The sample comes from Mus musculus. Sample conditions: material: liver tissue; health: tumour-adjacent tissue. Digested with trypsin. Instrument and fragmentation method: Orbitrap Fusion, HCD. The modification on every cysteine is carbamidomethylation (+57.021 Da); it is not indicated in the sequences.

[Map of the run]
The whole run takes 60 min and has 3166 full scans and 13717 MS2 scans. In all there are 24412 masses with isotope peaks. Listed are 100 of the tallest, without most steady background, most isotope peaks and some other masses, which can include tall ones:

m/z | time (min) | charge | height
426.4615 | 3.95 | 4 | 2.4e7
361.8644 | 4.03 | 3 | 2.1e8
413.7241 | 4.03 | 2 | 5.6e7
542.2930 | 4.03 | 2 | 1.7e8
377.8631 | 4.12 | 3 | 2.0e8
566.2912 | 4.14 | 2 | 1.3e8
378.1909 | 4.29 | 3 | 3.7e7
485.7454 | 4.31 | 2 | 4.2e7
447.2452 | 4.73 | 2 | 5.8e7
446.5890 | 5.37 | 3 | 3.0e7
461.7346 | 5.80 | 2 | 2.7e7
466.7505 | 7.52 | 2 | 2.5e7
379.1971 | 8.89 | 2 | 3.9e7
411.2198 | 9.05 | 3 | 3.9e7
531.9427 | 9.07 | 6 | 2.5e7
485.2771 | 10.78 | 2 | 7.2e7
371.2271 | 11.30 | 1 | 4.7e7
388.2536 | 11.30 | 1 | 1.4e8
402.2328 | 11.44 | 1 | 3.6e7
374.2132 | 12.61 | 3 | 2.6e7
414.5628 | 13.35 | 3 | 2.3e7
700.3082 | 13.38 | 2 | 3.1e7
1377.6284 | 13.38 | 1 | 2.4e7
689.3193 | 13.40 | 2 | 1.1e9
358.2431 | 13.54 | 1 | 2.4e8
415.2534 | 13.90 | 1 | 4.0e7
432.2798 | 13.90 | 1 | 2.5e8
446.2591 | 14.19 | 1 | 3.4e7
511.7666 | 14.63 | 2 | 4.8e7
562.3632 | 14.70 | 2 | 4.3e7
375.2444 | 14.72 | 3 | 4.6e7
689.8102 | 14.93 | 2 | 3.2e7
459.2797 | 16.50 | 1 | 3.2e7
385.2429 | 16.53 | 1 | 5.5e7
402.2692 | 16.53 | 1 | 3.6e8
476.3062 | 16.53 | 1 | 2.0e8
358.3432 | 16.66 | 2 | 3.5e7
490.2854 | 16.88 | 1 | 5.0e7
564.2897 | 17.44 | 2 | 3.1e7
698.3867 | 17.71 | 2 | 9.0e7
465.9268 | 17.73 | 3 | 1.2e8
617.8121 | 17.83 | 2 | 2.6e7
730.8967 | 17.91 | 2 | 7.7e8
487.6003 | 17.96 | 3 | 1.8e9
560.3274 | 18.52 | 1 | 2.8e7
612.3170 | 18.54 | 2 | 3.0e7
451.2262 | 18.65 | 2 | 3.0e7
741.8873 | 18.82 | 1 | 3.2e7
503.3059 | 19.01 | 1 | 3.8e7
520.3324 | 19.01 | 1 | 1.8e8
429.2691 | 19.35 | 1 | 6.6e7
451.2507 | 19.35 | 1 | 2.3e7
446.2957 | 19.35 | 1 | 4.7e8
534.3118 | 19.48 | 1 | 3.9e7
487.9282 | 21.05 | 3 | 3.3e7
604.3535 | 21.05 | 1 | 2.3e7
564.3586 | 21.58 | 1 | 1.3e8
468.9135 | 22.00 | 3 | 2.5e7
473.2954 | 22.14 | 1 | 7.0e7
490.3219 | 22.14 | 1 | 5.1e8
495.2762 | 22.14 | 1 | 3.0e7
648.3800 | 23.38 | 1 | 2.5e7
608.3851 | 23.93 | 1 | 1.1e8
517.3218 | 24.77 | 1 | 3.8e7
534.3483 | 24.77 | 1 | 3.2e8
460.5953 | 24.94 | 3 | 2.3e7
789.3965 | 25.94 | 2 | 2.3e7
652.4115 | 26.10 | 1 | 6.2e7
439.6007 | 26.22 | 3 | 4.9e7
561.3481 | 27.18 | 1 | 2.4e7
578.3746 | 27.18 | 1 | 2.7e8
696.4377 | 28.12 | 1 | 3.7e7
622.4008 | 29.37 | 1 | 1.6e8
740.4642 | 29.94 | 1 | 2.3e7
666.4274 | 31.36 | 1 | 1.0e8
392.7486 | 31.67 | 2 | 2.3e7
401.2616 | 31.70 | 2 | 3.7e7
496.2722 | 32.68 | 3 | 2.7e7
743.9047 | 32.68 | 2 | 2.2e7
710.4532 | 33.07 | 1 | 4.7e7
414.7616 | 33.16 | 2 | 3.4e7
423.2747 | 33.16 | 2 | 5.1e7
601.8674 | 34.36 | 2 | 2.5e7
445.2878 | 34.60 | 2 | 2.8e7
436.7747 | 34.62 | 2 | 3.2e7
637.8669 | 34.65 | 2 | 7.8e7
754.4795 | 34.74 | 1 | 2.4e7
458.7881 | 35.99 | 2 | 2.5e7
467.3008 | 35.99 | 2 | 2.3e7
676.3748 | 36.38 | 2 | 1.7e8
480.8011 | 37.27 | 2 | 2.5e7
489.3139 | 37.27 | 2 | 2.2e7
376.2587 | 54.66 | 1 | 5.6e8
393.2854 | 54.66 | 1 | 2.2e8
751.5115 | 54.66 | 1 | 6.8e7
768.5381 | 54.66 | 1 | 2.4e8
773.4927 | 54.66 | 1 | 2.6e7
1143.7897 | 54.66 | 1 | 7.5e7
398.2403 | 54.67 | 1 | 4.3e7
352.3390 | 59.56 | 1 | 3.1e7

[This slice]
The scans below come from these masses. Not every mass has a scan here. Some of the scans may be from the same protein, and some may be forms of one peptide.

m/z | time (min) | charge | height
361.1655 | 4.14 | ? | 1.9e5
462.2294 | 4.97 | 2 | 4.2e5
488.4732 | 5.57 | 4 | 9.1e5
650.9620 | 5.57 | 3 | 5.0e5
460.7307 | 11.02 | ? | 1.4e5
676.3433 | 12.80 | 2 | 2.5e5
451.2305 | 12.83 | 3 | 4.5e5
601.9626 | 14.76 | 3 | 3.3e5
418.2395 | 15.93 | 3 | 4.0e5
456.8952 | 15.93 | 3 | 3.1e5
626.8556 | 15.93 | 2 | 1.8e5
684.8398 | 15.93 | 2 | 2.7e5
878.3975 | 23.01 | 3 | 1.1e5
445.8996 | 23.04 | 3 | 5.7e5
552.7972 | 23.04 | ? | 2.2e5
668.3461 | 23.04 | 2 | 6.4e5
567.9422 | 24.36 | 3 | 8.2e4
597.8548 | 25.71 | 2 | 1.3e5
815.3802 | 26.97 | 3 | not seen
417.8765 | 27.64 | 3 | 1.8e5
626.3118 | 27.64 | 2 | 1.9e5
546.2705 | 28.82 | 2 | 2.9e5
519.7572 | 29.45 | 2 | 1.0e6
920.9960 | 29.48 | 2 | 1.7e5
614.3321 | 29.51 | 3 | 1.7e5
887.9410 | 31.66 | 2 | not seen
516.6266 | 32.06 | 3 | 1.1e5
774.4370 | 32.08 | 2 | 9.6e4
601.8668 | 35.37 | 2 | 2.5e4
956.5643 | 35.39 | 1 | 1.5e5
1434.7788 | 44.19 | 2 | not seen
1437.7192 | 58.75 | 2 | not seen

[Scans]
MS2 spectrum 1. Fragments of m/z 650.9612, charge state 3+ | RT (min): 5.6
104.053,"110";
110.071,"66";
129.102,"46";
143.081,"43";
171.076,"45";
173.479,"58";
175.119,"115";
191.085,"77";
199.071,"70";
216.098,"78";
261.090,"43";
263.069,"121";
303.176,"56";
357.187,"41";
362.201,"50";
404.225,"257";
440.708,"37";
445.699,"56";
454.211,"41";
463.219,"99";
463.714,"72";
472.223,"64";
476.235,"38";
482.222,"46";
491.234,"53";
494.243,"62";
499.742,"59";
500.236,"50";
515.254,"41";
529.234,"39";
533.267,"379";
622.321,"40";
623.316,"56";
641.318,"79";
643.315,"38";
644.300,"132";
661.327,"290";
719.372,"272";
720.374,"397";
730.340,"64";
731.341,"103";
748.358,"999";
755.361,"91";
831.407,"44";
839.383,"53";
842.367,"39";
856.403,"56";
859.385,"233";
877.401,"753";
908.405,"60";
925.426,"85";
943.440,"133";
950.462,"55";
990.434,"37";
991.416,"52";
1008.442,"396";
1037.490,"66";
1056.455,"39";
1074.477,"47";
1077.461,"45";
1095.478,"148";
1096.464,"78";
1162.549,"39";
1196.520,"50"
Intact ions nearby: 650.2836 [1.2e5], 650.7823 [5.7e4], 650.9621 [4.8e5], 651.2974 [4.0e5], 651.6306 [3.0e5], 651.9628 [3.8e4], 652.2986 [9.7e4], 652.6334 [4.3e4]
Candidates, best first:
* NK[GG]HFNTSMESQETQR 99%
Interpreted peaks: immonium M = 104.053 | immonium H = 110.071 | y1+ = 175.119 | int NT = 216.098 | int ME = 261.090 | y2+ = 303.176 | b2+ = 357.187 | y3+ = 404.225 | b7-H2O++ = 463.219 | b7-NH3++ = 463.714 | b7++ = 472.223 | b3-H2O+ = 476.235 | b3+ = 494.243 | y4-H2O+ = 515.254 | b8-NH3++ = 529.234 | y4+ = 533.267 | b4+ = 641.318 | y5-H2O+ = 643.315 | y5-NH3+ = 644.300 | y5+ = 661.327 | y6-H2O+ = 730.340 | y6+ = 748.358 | b5+ = 755.361 | b6-NH3+ = 839.383 | b6+ = 856.403 | y7-H2O+ = 859.385 | y7+ = 877.401 | b7-H2O+ = 925.426 | b7+ = 943.440 | y8-H2O+ = 990.434 | y8-NH3+ = 991.416 | y8+ = 1008.442 | b8+ = 1074.477 | y9-H2O+ = 1077.461 | y9+ = 1095.478 | y10+ = 1196.520

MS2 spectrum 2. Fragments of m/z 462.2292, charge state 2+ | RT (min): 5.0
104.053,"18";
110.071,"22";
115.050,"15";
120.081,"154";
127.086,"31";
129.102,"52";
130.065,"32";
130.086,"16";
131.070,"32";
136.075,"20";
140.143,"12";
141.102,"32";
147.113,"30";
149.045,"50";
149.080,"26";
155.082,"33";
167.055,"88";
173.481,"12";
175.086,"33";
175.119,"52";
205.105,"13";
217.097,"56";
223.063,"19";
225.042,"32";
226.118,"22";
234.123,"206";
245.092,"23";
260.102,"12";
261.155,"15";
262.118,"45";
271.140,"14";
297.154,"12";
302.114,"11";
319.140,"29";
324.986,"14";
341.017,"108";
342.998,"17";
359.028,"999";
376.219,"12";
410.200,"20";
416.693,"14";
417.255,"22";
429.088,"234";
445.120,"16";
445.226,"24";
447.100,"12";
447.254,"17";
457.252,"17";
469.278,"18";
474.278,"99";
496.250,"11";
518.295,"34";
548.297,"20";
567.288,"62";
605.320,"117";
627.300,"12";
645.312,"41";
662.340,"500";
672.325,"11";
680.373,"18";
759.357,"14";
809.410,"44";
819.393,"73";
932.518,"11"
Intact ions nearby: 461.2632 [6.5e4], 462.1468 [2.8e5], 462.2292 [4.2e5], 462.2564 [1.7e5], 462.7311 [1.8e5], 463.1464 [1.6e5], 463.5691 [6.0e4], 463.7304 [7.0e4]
Candidates, best first:
* NFGMGK[GG]R 99%
Interpreted peaks: immonium M = 104.053 | immonium F = 120.081 | y1+ = 175.119 | a2+ = 234.123 | b2-NH3+ = 245.092 | b2+ = 262.118 | b3-NH3+ = 302.114 | b3+ = 319.140 | y2+ = 417.255 | y3-NH3+ = 457.252 | y3+ = 474.278 | y4+ = 605.320 | y5-NH3+ = 645.312 | y5+ = 662.340 | y6+ = 809.410

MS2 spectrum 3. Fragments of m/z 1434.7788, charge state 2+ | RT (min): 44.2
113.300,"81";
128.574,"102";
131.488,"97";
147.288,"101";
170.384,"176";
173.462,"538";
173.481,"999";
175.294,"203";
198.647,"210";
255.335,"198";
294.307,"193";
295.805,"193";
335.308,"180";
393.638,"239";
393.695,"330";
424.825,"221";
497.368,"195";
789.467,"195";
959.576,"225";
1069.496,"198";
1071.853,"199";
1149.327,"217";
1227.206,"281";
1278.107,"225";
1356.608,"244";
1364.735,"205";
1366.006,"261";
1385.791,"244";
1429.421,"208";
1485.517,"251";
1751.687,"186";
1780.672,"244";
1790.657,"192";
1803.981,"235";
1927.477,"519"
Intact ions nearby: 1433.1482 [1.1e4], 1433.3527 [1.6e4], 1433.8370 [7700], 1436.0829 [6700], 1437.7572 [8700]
Candidates, best first: not identified

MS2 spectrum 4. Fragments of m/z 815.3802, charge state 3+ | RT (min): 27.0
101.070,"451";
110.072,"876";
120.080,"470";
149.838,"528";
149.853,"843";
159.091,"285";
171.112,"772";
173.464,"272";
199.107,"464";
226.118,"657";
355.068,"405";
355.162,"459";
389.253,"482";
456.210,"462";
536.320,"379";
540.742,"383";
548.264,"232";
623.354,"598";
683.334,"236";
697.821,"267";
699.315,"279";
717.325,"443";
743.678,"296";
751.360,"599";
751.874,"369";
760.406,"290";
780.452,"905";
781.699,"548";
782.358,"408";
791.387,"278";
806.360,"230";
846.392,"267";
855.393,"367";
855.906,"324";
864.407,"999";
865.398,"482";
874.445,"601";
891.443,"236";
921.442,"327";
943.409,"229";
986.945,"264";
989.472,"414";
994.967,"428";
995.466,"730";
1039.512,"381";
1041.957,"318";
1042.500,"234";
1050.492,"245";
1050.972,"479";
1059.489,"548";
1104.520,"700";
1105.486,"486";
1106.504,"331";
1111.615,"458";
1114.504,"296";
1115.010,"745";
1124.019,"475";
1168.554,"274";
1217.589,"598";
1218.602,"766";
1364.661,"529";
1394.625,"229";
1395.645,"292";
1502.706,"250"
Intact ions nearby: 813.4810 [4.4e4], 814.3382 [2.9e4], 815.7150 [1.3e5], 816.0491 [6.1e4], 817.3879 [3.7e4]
Candidates, best first:
* TPQEFNPEHFLDDNHSFK[GG]K 95%
* TPQEFNPEHFLDDNHSFKK[GG] 5%
Localization is not certain.
Interpreted peaks (best match): immonium Q = 101.070 | immonium H = 110.072 | immonium F = 120.080 | a2+ = 171.112 | b2+ = 199.107 | int PQ = 226.118 | int PQE = 355.162 | y2+ = 389.253 | b4+ = 456.210 | y3+ = 536.320 | b9++ = 540.742 | y4+ = 623.354 | b6-H2O+ = 699.315 | b6+ = 717.325 | y11++ = 751.360 | y5+ = 760.406 | y18+++ = 781.699 | y13-H2O++ = 855.393 | y13-NH3++ = 855.906 | y13++ = 864.407 | y6+ = 874.445 | y14++ = 921.442 | b8+ = 943.409 | y7+ = 989.472 | y15++ = 994.967 | y15++ M+1 = 995.466 | y16-H2O++ = 1050.492 | y16-NH3++ = 1050.972 | y16++ = 1059.489 | y8+ = 1104.520 | y17-H2O++ = 1114.504 | y17-NH3++ = 1115.010 | y9+ = 1217.589 | y9+ M+1 = 1218.602 | y10+ = 1364.661

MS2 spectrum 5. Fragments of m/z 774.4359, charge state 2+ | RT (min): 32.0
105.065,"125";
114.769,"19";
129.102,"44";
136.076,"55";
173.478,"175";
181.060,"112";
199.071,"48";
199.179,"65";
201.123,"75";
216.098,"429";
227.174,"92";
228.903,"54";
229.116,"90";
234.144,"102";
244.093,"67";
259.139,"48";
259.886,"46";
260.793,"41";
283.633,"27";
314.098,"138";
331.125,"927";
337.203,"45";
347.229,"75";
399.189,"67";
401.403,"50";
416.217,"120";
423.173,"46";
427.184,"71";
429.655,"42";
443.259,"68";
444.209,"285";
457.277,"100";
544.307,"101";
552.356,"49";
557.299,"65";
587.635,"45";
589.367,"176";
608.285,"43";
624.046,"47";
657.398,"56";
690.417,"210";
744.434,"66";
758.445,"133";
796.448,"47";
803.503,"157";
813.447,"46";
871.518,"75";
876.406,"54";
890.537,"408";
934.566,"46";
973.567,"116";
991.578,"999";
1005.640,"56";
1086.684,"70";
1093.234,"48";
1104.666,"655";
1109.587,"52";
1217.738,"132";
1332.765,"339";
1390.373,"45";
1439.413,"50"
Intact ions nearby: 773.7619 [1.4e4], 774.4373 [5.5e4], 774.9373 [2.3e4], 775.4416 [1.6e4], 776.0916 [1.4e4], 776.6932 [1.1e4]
Candidates, best first:
* SQDLLTSLTK[GG]LSK 99%
Interpreted peaks: y1-H2O+ = 129.102 | b2-NH3+ = 199.071 | int LL-CO = 199.179 | int SL = 201.123 | b2+ = 216.098 | int LL = 227.174 | int DL = 229.116 | y2+ = 234.144 | int QD = 244.093 | b3-NH3+ = 314.098 | b3+ = 331.125 | y3+ = 347.229 | a4+ = 416.217 | b4-NH3+ = 427.184 | int K[GG]LS = 443.259 | b4+ = 444.209 | int LTK[GG] = 457.277 | int SLTK[GG] = 544.307 | b5+ = 557.299 | y4+ = 589.367 | y5+ = 690.417 | y6+ = 803.503 | y7+ = 890.537 | y8-H2O+ = 973.567 | y8+ = 991.578 | y9+ = 1104.666 | y10+ = 1217.738 | y11+ = 1332.765

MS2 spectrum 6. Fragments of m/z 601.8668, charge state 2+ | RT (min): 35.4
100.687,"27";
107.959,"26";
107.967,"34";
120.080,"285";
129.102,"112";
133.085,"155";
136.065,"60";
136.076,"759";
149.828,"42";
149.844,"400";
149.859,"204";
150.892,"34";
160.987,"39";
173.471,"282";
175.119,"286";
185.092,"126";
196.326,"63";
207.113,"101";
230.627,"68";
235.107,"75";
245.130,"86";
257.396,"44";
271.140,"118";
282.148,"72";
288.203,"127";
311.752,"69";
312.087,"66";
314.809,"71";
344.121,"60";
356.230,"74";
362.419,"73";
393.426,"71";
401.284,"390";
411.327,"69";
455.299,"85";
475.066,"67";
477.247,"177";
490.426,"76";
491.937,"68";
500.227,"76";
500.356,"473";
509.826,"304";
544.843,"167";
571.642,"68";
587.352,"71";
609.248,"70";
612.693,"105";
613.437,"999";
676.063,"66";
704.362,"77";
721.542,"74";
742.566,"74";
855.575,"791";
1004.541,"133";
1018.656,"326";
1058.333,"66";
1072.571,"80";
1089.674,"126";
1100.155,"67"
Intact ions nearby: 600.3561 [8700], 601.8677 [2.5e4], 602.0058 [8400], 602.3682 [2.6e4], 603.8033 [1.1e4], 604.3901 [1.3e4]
Candidates, best first:
* [Acetyl]-AAYK[GG]LVLIR 99%
Interpreted peaks: immonium Y = 136.076 | y1+ = 175.119 | b2+ = 185.092 | int AY-CO = 207.113 | int AY = 235.107 | y2+ = 288.203 | int K[GG]L = 356.230 | y3+ = 401.284 | int K[GG]LV = 455.299 | int AYK[GG] = 477.247 | y4+ = 500.356 | y7++ = 509.826 | y5+ = 613.437 | y6+ = 855.575 | y8+ = 1089.674

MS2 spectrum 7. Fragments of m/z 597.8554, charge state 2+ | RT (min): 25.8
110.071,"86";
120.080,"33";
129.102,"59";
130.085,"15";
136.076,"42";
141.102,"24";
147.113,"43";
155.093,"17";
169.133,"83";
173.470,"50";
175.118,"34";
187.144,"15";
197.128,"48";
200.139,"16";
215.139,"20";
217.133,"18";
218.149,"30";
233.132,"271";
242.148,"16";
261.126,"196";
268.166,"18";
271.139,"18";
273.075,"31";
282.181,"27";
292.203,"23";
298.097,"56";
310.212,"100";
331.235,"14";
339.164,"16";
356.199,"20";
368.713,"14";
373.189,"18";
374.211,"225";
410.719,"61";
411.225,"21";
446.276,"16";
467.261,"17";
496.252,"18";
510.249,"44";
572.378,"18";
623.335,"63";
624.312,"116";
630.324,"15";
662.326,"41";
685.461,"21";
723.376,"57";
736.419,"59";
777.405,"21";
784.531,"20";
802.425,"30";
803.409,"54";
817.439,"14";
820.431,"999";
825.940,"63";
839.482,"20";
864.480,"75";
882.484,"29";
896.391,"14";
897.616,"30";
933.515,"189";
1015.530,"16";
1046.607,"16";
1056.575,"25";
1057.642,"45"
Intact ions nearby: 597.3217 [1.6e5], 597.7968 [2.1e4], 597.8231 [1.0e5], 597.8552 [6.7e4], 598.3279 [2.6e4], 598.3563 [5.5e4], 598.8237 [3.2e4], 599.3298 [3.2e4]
Candidates, best first:
* HCIVLLQIAK 99%
Interpreted peaks: immonium H = 110.071 | y1-H2O+ = 129.102 | y1-NH3+ = 130.085 | y1+ = 147.113 | y2-H2O+ = 200.139 | y2+ = 218.149 | b2+ = 298.097 | y3+ = 331.235 | b6++ = 368.713 | b4+ = 510.249 | y5+ = 572.378 | b5+ = 623.335 | y6+ = 685.461 | b6+ = 736.419 | y7+ = 784.531 | b7+ = 864.480 | y8+ = 897.616 | y9+ = 1057.642

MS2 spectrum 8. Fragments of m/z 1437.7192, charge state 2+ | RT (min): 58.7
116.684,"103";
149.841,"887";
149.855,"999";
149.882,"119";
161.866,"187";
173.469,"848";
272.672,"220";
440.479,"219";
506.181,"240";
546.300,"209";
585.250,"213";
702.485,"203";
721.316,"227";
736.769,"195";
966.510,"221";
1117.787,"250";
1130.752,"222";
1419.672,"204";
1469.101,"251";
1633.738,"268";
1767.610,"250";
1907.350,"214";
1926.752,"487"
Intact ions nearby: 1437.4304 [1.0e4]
Candidates, best first: no peptide assigned

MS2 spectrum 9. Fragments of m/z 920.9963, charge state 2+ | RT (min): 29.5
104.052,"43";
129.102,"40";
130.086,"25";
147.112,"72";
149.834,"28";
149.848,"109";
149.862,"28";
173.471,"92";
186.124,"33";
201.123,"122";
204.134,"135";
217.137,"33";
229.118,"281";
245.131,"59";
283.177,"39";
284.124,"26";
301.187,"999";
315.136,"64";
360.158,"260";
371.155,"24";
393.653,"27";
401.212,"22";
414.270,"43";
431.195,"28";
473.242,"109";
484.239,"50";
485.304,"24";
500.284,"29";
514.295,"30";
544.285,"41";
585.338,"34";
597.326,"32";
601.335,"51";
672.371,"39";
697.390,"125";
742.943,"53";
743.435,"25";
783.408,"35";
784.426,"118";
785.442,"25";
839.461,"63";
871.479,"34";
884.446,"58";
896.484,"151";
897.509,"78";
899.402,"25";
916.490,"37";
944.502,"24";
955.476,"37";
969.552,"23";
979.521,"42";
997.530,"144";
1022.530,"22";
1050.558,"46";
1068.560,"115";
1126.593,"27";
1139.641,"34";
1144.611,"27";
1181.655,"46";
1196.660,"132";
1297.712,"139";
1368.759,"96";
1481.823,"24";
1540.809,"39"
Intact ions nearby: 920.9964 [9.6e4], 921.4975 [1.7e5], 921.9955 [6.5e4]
Candidates, best first:
* DIMLATGK[GG]LSPDAIPGK 99%
Interpreted peaks: immonium M = 104.052 | y1-H2O+ = 129.102 | y1-NH3+ = 130.086 | y1+ = 147.112 | y2-H2O+ = 186.124 | a2+ = 201.123 | y2+ = 204.134 | int IM-CO = 217.137 | b2+ = 229.118 | int IM = 245.131 | y3-H2O+ = 283.177 | int PDA = 284.124 | y3+ = 301.187 | b3+ = 360.158 | int SPDA = 371.155 | int TGK[GG] = 401.212 | y4+ = 414.270 | b4+ = 473.242 | y5+ = 485.304 | int GK[GG]LS = 500.284 | int TGK[GG]L = 514.295 | b5+ = 544.285 | y7+ = 697.390 | y8+ = 784.426 | y9+ = 897.509 | a8+ = 916.490 | b8+ = 944.502 | b10-H2O+ = 1126.593 | y10+ = 1139.641 | b10+ = 1144.611 | y11+ = 1196.660 | y12+ = 1297.712 | y13+ = 1368.759 | y14+ = 1481.823 | b14+ = 1540.809

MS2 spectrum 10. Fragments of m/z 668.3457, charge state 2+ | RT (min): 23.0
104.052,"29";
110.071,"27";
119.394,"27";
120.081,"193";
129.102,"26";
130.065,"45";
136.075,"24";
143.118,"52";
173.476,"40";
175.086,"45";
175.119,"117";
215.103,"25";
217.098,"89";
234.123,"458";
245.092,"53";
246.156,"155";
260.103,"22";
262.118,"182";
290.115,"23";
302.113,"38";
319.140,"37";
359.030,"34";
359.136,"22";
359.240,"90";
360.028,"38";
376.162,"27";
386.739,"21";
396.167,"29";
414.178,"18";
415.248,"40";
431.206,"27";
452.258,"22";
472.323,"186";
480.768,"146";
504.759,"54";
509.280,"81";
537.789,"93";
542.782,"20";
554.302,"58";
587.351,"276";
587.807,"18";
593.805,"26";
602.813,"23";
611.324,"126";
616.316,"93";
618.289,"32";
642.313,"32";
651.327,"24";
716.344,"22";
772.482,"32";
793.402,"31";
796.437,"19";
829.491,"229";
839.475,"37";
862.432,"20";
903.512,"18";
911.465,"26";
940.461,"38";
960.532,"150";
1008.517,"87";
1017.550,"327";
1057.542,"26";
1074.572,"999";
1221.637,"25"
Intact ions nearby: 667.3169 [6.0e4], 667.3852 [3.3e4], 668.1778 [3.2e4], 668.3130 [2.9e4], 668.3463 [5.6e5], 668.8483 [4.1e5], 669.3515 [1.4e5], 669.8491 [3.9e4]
Candidates, best first:
* NFGGMK[GG]DLIAR 99%
Interpreted peaks: immonium M = 104.052 | immonium F = 120.081 | y1+ = 175.119 | a2+ = 234.123 | b2-NH3+ = 245.092 | y2+ = 246.156 | b2+ = 262.118 | b3-NH3+ = 302.113 | b3+ = 319.140 | b4-NH3+ = 359.136 | y3+ = 359.240 | b4+ = 376.162 | y6++ = 415.248 | int GMK[GG] = 431.206 | y4+ = 472.323 | y7++ = 480.768 | y8++ = 509.280 | y9++ = 537.789 | y5+ = 587.351 | y10-NH3++ = 602.813 | y10++ = 611.324 | y6+ = 829.491 | y7+ = 960.532 | y8+ = 1017.550 | y9-NH3+ = 1057.542 | y9+ = 1074.572 | y10+ = 1221.637

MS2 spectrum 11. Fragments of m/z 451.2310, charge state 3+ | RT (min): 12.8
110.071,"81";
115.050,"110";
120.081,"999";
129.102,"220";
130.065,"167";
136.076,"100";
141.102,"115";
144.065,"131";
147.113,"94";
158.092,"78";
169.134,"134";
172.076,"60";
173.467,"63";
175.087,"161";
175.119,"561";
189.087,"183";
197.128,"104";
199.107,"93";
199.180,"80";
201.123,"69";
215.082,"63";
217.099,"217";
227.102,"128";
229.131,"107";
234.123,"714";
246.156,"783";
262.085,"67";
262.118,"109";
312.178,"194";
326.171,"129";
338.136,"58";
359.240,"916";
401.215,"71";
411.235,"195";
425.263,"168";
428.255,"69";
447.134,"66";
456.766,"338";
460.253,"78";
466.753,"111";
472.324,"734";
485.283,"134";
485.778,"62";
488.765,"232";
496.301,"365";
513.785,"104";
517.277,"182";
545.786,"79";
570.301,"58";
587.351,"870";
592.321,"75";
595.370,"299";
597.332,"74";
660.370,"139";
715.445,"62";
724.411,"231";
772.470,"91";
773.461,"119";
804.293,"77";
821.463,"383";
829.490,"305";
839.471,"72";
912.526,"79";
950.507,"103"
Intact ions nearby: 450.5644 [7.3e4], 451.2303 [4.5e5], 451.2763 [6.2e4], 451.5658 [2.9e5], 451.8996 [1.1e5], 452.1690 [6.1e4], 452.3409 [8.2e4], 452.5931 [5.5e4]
Against scan 10, the neutral mass is about 15.99 Da heavier. Shared peaks include scan 10's b2+, y1+, y2+, y3+, y4+, y5+ and y6+. Moved by the same mass, divided by the ion's charge: scan 10's y7++ to 488.765, y8++ to 517.277, y9++ to 545.786.
Candidates, best first:
* NFGGM[Oxidation]K[GG]DLIAR 99%
Interpreted peaks: int GG = 115.050 | immonium F = 120.081 | y1-NH3+ = 158.092 | y1+ = 175.119 | y2-NH3+ = 229.131 | a2+ = 234.123 | y2+ = 246.156 | int GGM[Oxidation] = 262.085 | b2+ = 262.118 | y3+ = 359.240 | y7-CH4SO++ = 456.766 | y4+ = 472.324 | y7++ = 488.765 | y9-CH4SO++ = 513.785 | y8++ = 517.277 | y9++ = 545.786 | y5+ = 587.351 | y6+ = 829.490 | y7-CH4SO+ = 912.526

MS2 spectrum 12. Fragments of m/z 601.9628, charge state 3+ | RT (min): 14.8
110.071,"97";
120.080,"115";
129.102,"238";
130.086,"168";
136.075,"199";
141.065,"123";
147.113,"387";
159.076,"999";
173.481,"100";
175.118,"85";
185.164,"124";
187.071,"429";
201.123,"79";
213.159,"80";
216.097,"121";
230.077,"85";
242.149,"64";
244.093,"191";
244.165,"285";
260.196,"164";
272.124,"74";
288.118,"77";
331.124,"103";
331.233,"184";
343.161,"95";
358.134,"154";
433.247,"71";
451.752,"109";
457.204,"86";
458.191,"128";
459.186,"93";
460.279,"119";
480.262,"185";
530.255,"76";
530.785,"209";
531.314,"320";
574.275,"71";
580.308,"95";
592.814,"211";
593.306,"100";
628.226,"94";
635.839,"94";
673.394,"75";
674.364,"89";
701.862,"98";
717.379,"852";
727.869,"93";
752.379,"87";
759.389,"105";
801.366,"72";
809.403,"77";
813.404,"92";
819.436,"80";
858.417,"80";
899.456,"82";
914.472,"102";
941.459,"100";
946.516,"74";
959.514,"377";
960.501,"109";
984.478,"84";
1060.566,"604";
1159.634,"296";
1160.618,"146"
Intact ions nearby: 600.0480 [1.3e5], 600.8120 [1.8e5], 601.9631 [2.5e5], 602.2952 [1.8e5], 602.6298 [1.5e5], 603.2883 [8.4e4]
Candidates, best first:
* DATNDQVTK[GG]DAAEAIK 99%
Interpreted peaks: y1-H2O+ = 129.102 | y1-NH3+ = 130.086 | y1+ = 147.113 | a2+ = 159.076 | b2+ = 187.071 | int VT = 201.123 | int TN = 216.097 | int ND = 230.077 | int DQ = 244.093 | y2+ = 260.196 | int AAE = 272.124 | b3+ = 288.118 | int TND = 331.124 | y3+ = 331.233 | int DQV = 343.161 | int NDQ = 358.134 | int NDQV = 457.204 | int TNDQ = 459.186 | y4+ = 460.279 | y8++ = 480.262 | int TK[GG]DA = 530.255 | y9++ = 530.785 | y5+ = 531.314 | b6-NH3+ = 628.226 | y11-NH3++ = 635.839 | y12++ = 701.862 | y7+ = 717.379 | y14++ = 809.403 | y8+ = 959.514 | y9+ = 1060.566 | y10+ = 1159.634

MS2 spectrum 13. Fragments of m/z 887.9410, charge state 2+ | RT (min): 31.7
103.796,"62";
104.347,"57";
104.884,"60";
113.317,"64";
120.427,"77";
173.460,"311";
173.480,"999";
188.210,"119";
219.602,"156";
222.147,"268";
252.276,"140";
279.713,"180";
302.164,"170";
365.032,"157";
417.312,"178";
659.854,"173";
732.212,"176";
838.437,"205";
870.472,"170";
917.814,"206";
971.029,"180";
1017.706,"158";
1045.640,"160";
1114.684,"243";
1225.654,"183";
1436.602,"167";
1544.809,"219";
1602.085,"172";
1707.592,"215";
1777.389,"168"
Candidates, best first: no reliable match

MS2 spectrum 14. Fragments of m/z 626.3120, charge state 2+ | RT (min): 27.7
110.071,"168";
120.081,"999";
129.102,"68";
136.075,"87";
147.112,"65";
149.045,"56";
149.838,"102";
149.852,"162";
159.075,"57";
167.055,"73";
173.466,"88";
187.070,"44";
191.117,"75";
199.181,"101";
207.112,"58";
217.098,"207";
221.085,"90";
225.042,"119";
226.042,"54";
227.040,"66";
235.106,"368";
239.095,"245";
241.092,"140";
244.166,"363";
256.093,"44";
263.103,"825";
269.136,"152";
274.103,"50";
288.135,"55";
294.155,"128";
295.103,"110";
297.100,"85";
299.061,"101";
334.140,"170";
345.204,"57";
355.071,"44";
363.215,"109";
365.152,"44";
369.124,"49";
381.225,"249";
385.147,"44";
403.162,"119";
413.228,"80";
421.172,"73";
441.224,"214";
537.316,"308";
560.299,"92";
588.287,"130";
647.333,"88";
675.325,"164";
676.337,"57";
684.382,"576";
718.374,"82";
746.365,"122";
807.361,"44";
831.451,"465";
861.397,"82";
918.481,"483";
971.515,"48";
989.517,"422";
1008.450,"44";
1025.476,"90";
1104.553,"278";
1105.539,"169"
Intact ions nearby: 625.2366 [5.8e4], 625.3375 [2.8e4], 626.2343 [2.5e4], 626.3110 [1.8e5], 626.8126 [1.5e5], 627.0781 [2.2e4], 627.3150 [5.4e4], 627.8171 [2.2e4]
Candidates, best first:
* FDASFFGVHPK 99%
Interpreted peaks: immonium H = 110.071 | immonium F = 120.081 | y1-H2O+ = 129.102 | y1+ = 147.112 | int AS = 159.075 | int DA = 187.070 | a2+ = 235.106 | y2+ = 244.166 | int DAS-H2O = 256.093 | b2+ = 263.103 | int DAS = 274.103 | int GVH = 294.155 | b3+ = 334.140 | y3-H2O+ = 363.215 | y3+ = 381.225 | b4-H2O+ = 403.162 | b4+ = 421.172 | int FGVH = 441.224 | y5+ = 537.316 | y6+ = 684.382 | y7+ = 831.451 | y8+ = 918.481 | y9-H2O+ = 971.515 | y9+ = 989.517 | b9+ = 1008.450 | y10+ = 1104.553

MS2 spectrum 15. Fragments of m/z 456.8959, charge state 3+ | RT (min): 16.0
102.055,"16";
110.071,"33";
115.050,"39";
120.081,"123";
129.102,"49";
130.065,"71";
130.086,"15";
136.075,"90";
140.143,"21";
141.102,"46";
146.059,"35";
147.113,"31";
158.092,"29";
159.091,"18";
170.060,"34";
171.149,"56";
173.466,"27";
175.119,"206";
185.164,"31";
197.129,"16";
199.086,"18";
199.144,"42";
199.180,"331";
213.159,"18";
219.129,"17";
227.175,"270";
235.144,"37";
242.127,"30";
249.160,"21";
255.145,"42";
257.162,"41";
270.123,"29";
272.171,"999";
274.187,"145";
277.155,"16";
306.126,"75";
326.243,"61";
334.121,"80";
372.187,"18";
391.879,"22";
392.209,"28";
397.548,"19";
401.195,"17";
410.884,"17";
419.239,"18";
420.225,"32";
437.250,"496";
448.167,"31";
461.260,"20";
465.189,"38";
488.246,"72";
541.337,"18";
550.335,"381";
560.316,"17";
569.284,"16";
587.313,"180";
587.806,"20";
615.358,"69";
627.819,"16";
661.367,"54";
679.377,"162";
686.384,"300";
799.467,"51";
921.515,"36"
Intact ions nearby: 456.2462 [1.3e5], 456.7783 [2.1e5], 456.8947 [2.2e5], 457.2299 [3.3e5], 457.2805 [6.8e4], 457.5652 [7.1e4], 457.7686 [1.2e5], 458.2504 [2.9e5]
Candidates, best first:
* M[Oxidation]WNK[GG]ELYVR 98%
Interpreted peaks: immonium E = 102.055 | immonium Y = 136.075 | y1-NH3+ = 158.092 | immonium W = 159.091 | y1+ = 175.119 | y3++ = 219.129 | y2-NH3+ = 257.162 | b2-CH4SO+ = 270.123 | y2+ = 274.187 | a2+ = 306.126 | b2+ = 334.121 | y3-H2O+ = 419.239 | y3-NH3+ = 420.225 | y3+ = 437.250 | b3+ = 448.167 | y6++ = 461.260 | y4+ = 550.335 | y5-H2O+ = 661.367 | y5+ = 679.377 | y6+ = 921.515
Another precursor seems to contribute: LLVVTDPR (2+, m/z 456.78): b2+ = 227.175 | y2+ = 272.171 | b3+ = 326.243 | y4+ = 488.246 | y5+ = 587.313 | y6+ = 686.384 | y7+ = 799.467

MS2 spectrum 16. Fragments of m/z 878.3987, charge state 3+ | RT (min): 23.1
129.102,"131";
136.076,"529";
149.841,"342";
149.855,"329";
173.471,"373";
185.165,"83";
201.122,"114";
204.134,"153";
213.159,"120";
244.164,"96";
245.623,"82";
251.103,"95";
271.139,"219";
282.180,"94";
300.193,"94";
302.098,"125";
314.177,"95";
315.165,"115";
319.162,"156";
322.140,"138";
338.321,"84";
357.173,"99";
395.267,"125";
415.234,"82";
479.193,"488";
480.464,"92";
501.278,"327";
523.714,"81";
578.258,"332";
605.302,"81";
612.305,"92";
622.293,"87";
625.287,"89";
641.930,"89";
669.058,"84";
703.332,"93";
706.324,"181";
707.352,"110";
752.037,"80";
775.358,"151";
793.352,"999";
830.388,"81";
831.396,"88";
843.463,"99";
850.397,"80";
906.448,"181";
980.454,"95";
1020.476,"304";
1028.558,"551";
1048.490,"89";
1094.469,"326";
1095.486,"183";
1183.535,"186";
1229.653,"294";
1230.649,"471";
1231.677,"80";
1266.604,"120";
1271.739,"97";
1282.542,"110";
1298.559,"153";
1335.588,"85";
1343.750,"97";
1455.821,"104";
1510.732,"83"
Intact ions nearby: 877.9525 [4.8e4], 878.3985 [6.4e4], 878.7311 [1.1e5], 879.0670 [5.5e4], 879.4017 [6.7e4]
Candidates, best first:
* AK[GG]TGGTYGEDLGADYNLSQVCDGK 99%
Interpreted peaks: y1-H2O+ = 129.102 | immonium Y = 136.076 | y2+ = 204.134 | int GED = 302.098 | b2+ = 314.177 | int NLS = 315.165 | y3+ = 319.162 | int GTY = 322.140 | int DLGA = 357.173 | b3+ = 415.234 | y4+ = 479.193 | y5+ = 578.258 | b6-H2O+ = 612.305 | y6+ = 706.324 | b7-H2O+ = 775.358 | y7+ = 793.352 | b8+ = 850.397 | y8+ = 906.448 | y9+ = 1020.476 | b10+ = 1094.469 | y10+ = 1183.535 | y11+ = 1298.559

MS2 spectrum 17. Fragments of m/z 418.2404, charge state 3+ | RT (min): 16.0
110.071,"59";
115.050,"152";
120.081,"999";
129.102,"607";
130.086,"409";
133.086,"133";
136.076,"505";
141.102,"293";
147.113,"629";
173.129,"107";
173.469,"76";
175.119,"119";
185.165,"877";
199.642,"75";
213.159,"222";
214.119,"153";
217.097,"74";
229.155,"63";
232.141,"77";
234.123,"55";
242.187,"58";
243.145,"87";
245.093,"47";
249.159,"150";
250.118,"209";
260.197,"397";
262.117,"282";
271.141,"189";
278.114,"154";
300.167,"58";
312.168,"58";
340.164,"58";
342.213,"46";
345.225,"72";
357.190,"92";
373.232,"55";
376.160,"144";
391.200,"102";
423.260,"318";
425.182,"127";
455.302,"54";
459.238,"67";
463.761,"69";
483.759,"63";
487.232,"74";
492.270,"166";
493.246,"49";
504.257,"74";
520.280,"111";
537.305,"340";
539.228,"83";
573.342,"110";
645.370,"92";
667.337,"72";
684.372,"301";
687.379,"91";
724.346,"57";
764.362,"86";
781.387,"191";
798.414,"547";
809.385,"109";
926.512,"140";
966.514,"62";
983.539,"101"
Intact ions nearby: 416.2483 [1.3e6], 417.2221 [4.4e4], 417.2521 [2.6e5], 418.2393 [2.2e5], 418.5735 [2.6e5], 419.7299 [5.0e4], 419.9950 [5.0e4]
Candidates, best first:
* IVK[GG]NFNYLK 99%
Interpreted peaks: immonium F = 120.081 | y1-H2O+ = 129.102 | y1-NH3+ = 130.086 | immonium Y = 136.076 | y1+ = 147.113 | a2+ = 185.165 | b2+ = 213.159 | int NF-CO = 234.123 | y2-H2O+ = 242.187 | int NY-CO = 250.118 | y2+ = 260.197 | int NF = 262.117 | int NY = 278.114 | int VK[GG] = 342.213 | int K[GG]N = 357.190 | int NFN = 376.160 | y6-NH3++ = 391.200 | y3+ = 423.260 | int FNY = 425.182 | b3+ = 455.302 | int K[GG]NF = 504.257 | y4-NH3+ = 520.280 | y4+ = 537.305 | int NFNY = 539.228 | y5+ = 684.372 | y6-NH3+ = 781.387 | y6+ = 798.414

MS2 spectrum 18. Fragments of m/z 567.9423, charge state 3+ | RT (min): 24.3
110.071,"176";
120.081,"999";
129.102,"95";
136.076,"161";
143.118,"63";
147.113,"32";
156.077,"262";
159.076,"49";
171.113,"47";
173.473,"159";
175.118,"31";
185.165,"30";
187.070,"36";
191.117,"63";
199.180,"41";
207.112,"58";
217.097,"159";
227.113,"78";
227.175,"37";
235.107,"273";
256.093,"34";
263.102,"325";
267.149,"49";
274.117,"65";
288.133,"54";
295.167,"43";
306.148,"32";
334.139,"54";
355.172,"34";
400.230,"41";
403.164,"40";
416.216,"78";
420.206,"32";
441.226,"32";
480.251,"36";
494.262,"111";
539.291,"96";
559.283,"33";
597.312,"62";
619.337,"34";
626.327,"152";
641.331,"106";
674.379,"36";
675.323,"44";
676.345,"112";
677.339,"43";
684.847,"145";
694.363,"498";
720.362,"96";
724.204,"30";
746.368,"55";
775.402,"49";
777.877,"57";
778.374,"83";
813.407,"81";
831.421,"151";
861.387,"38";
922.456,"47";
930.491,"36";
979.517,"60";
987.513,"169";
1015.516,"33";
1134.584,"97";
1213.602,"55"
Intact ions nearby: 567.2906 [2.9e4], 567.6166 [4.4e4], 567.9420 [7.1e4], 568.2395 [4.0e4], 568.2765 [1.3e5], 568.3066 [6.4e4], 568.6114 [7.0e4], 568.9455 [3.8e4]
Relative to scan 14, the neutral mass is about 450.20 Da heavier. Shared peaks include scan 14's b2+ and b3+. Shifted by that mass: scan 14's y1+ to 597.312 (y4+ here), y2+ to 694.363 (y5+ here), y3+ to 831.421 (y6+ here), y5+ to 987.513 (y8+ here), y6+ to 1134.584 (y9+ here).
Candidates, best first:
* FDASFFGVHPK[GG]QAH 99%
Interpreted peaks: immonium H = 110.071 | immonium F = 120.081 | y1+ = 156.077 | int AS = 159.076 | int DA = 187.070 | y2+ = 227.113 | a2+ = 235.107 | b2+ = 263.102 | a3+ = 306.148 | b3+ = 334.139 | y3+ = 355.172 | b4-H2O+ = 403.164 | y6++ = 416.216 | int FGVH = 441.226 | y8++ = 494.262 | int PK[GG]QA = 539.291 | y9-NH3++ = 559.283 | y4+ = 597.312 | y10++ = 641.331 | y5-NH3+ = 677.339 | y11++ = 684.847 | y5+ = 694.363 | y12++ = 720.362 | y13++ = 777.877 | y13++ M+1 = 778.374 | y6+ = 831.421 | y7+ = 930.491 | y8+ = 987.513 | y9+ = 1134.584

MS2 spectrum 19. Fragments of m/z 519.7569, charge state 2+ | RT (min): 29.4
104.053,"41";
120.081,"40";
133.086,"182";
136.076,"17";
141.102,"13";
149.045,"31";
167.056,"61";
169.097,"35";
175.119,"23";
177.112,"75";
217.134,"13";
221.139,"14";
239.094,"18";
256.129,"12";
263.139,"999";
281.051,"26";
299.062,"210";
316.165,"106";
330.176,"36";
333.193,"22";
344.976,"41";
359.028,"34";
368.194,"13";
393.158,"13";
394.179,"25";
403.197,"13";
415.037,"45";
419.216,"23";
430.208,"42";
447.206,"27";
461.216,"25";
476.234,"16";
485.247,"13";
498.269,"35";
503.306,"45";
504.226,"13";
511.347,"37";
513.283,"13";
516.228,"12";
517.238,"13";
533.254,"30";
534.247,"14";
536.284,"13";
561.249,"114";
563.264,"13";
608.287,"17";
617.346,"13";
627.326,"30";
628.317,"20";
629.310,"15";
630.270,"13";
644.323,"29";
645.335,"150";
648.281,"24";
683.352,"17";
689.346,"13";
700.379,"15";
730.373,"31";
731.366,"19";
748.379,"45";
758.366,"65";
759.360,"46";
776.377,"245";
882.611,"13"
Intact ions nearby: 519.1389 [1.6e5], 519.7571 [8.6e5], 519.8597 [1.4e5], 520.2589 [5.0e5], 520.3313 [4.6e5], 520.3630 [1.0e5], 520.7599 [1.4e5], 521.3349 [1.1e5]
Candidates, best first:
* K[GG]SPAFMPF 95%
Interpreted peaks: immonium M = 104.053 | immonium F = 120.081 | int PA-CO = 141.102 | int PA = 169.097 | int SPA = 256.129 | y2+ = 263.139 | int PAF = 316.165 | b2+ = 330.176 | y3+ = 394.179 | int SPAF = 403.197 | int PAFM = 447.206 | b4+ = 498.269 | b5-H2O+ = 627.326 | b5+ = 645.335 | a6+ = 748.379 | b6-H2O+ = 758.366 | b6+ = 776.377

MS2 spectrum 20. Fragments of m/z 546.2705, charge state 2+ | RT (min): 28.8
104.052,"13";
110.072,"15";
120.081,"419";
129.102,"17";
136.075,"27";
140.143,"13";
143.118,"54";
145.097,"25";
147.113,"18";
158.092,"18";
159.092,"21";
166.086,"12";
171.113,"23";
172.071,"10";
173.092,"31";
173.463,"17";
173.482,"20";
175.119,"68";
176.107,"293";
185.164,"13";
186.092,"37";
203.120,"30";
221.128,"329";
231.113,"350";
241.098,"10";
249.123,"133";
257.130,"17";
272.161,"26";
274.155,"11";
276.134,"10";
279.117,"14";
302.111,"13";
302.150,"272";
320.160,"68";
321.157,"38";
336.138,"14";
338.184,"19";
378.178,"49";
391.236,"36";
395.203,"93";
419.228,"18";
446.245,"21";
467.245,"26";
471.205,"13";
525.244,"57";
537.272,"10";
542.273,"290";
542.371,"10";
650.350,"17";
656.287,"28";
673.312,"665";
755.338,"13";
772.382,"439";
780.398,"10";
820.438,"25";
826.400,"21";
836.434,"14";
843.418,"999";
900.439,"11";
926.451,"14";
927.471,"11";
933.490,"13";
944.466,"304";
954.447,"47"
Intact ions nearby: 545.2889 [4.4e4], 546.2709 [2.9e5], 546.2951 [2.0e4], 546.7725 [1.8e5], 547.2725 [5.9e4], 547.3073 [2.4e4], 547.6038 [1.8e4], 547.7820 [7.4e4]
Candidates, best first:
* FTAVMFGYR 99%
Interpreted peaks: immonium M = 104.052 | immonium F = 120.081 | immonium Y = 136.075 | int AV-CO = 143.118 | int TA-CO = 145.097 | y1-NH3+ = 158.092 | int AV = 171.113 | int TA = 173.092 | y1+ = 175.119 | a2+ = 221.128 | b2-H2O+ = 231.113 | b2+ = 249.123 | int TAV = 272.161 | int MF = 279.117 | b3-H2O+ = 302.150 | b3+ = 320.160 | y2-NH3+ = 321.157 | int MFG = 336.138 | y2+ = 338.184 | y3-NH3+ = 378.178 | a4+ = 391.236 | y3+ = 395.203 | b4+ = 419.228 | y4-NH3+ = 525.244 | y4+ = 542.273 | y5-NH3+ = 656.287 | y5+ = 673.312 | y6+ = 772.382 | y7-NH3+ = 826.400 | y7+ = 843.418 | y8-H2O+ = 926.451 | y8+ = 944.466

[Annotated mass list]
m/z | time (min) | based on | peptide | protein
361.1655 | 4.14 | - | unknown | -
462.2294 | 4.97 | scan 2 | NFGMGK[GG]R | Cyp2f2 (or a close relative)
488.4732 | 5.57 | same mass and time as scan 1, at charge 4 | NK[GG]HFNTSMESQETQR | Irgm2
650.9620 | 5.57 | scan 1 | NK[GG]HFNTSMESQETQR | Irgm2
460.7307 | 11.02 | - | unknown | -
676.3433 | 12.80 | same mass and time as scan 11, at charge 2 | NFGGM[Oxidation]K[GG]DLIAR | Cyp2f2
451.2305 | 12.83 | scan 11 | NFGGM[Oxidation]K[GG]DLIAR | Cyp2f2
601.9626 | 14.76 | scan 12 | DATNDQVTK[GG]DAAEAIK | Idh1
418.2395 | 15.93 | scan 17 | IVK[GG]NFNYLK | Cyp2c29
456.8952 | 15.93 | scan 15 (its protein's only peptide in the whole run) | M[Oxidation]WNK[GG]ELYVR | Usp24 (rests on one peptide)
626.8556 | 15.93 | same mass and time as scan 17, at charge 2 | IVK[GG]NFNYLK | Cyp2c29
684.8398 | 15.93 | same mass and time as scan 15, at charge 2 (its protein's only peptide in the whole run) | M[Oxidation]WNK[GG]ELYVR | Usp24 (rests on one peptide)
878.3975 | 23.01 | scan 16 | AK[GG]TGGTYGEDLGADYNLSQVCDGK | Fasn
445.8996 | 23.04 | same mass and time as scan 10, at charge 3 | NFGGMK[GG]DLIAR | Cyp2f2
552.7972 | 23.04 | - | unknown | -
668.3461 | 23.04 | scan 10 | NFGGMK[GG]DLIAR | Cyp2f2
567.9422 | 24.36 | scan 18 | FDASFFGVHPK[GG]QAH | Fasn
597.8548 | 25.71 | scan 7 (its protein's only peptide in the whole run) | HCIVLLQIAK | Osbpl9 (rests on one peptide)
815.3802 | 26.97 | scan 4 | TPQEFNPEHFLDDNHSFK[GG]K (site uncertain) | Cyp2f2
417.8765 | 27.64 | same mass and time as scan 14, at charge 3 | FDASFFGVHPK | Fasn
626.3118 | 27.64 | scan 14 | FDASFFGVHPK | Fasn
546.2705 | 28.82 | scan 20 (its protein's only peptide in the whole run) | FTAVMFGYR | Abhd3 (rests on one peptide)
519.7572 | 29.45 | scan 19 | K[GG]SPAFMPF | Cyp2f2
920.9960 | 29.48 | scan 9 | DIMLATGK[GG]LSPDAIPGK | Fasn
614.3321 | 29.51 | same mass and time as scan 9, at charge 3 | DIMLATGK[GG]LSPDAIPGK | Fasn
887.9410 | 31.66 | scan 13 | unknown | -
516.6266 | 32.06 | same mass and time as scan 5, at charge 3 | SQDLLTSLTK[GG]LSK | Cyp2f2
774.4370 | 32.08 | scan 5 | SQDLLTSLTK[GG]LSK | Cyp2f2
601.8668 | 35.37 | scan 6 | [Acetyl]-AAYK[GG]LVLIR | Pgam1
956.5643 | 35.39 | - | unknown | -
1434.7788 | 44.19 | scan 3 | unknown | -
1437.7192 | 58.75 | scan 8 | unknown | -

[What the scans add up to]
- Scans 2, 4, 5, 10, 11 and 19: 5 peptides of Cytochrome P450 2F2 (Cyp2f2, P33267). These scans cover residues 48-60, 134-140, 237-247 and 404-429 of its 491 residues. 1 of the peptides could also come from a close relative.
- Scans 9, 14, 16 and 18: 4 peptides of Fatty acid synthase (Fasn, P19096). These scans cover residues 60-73, 1568-1584 and 2441-2464 of its 2504 residues.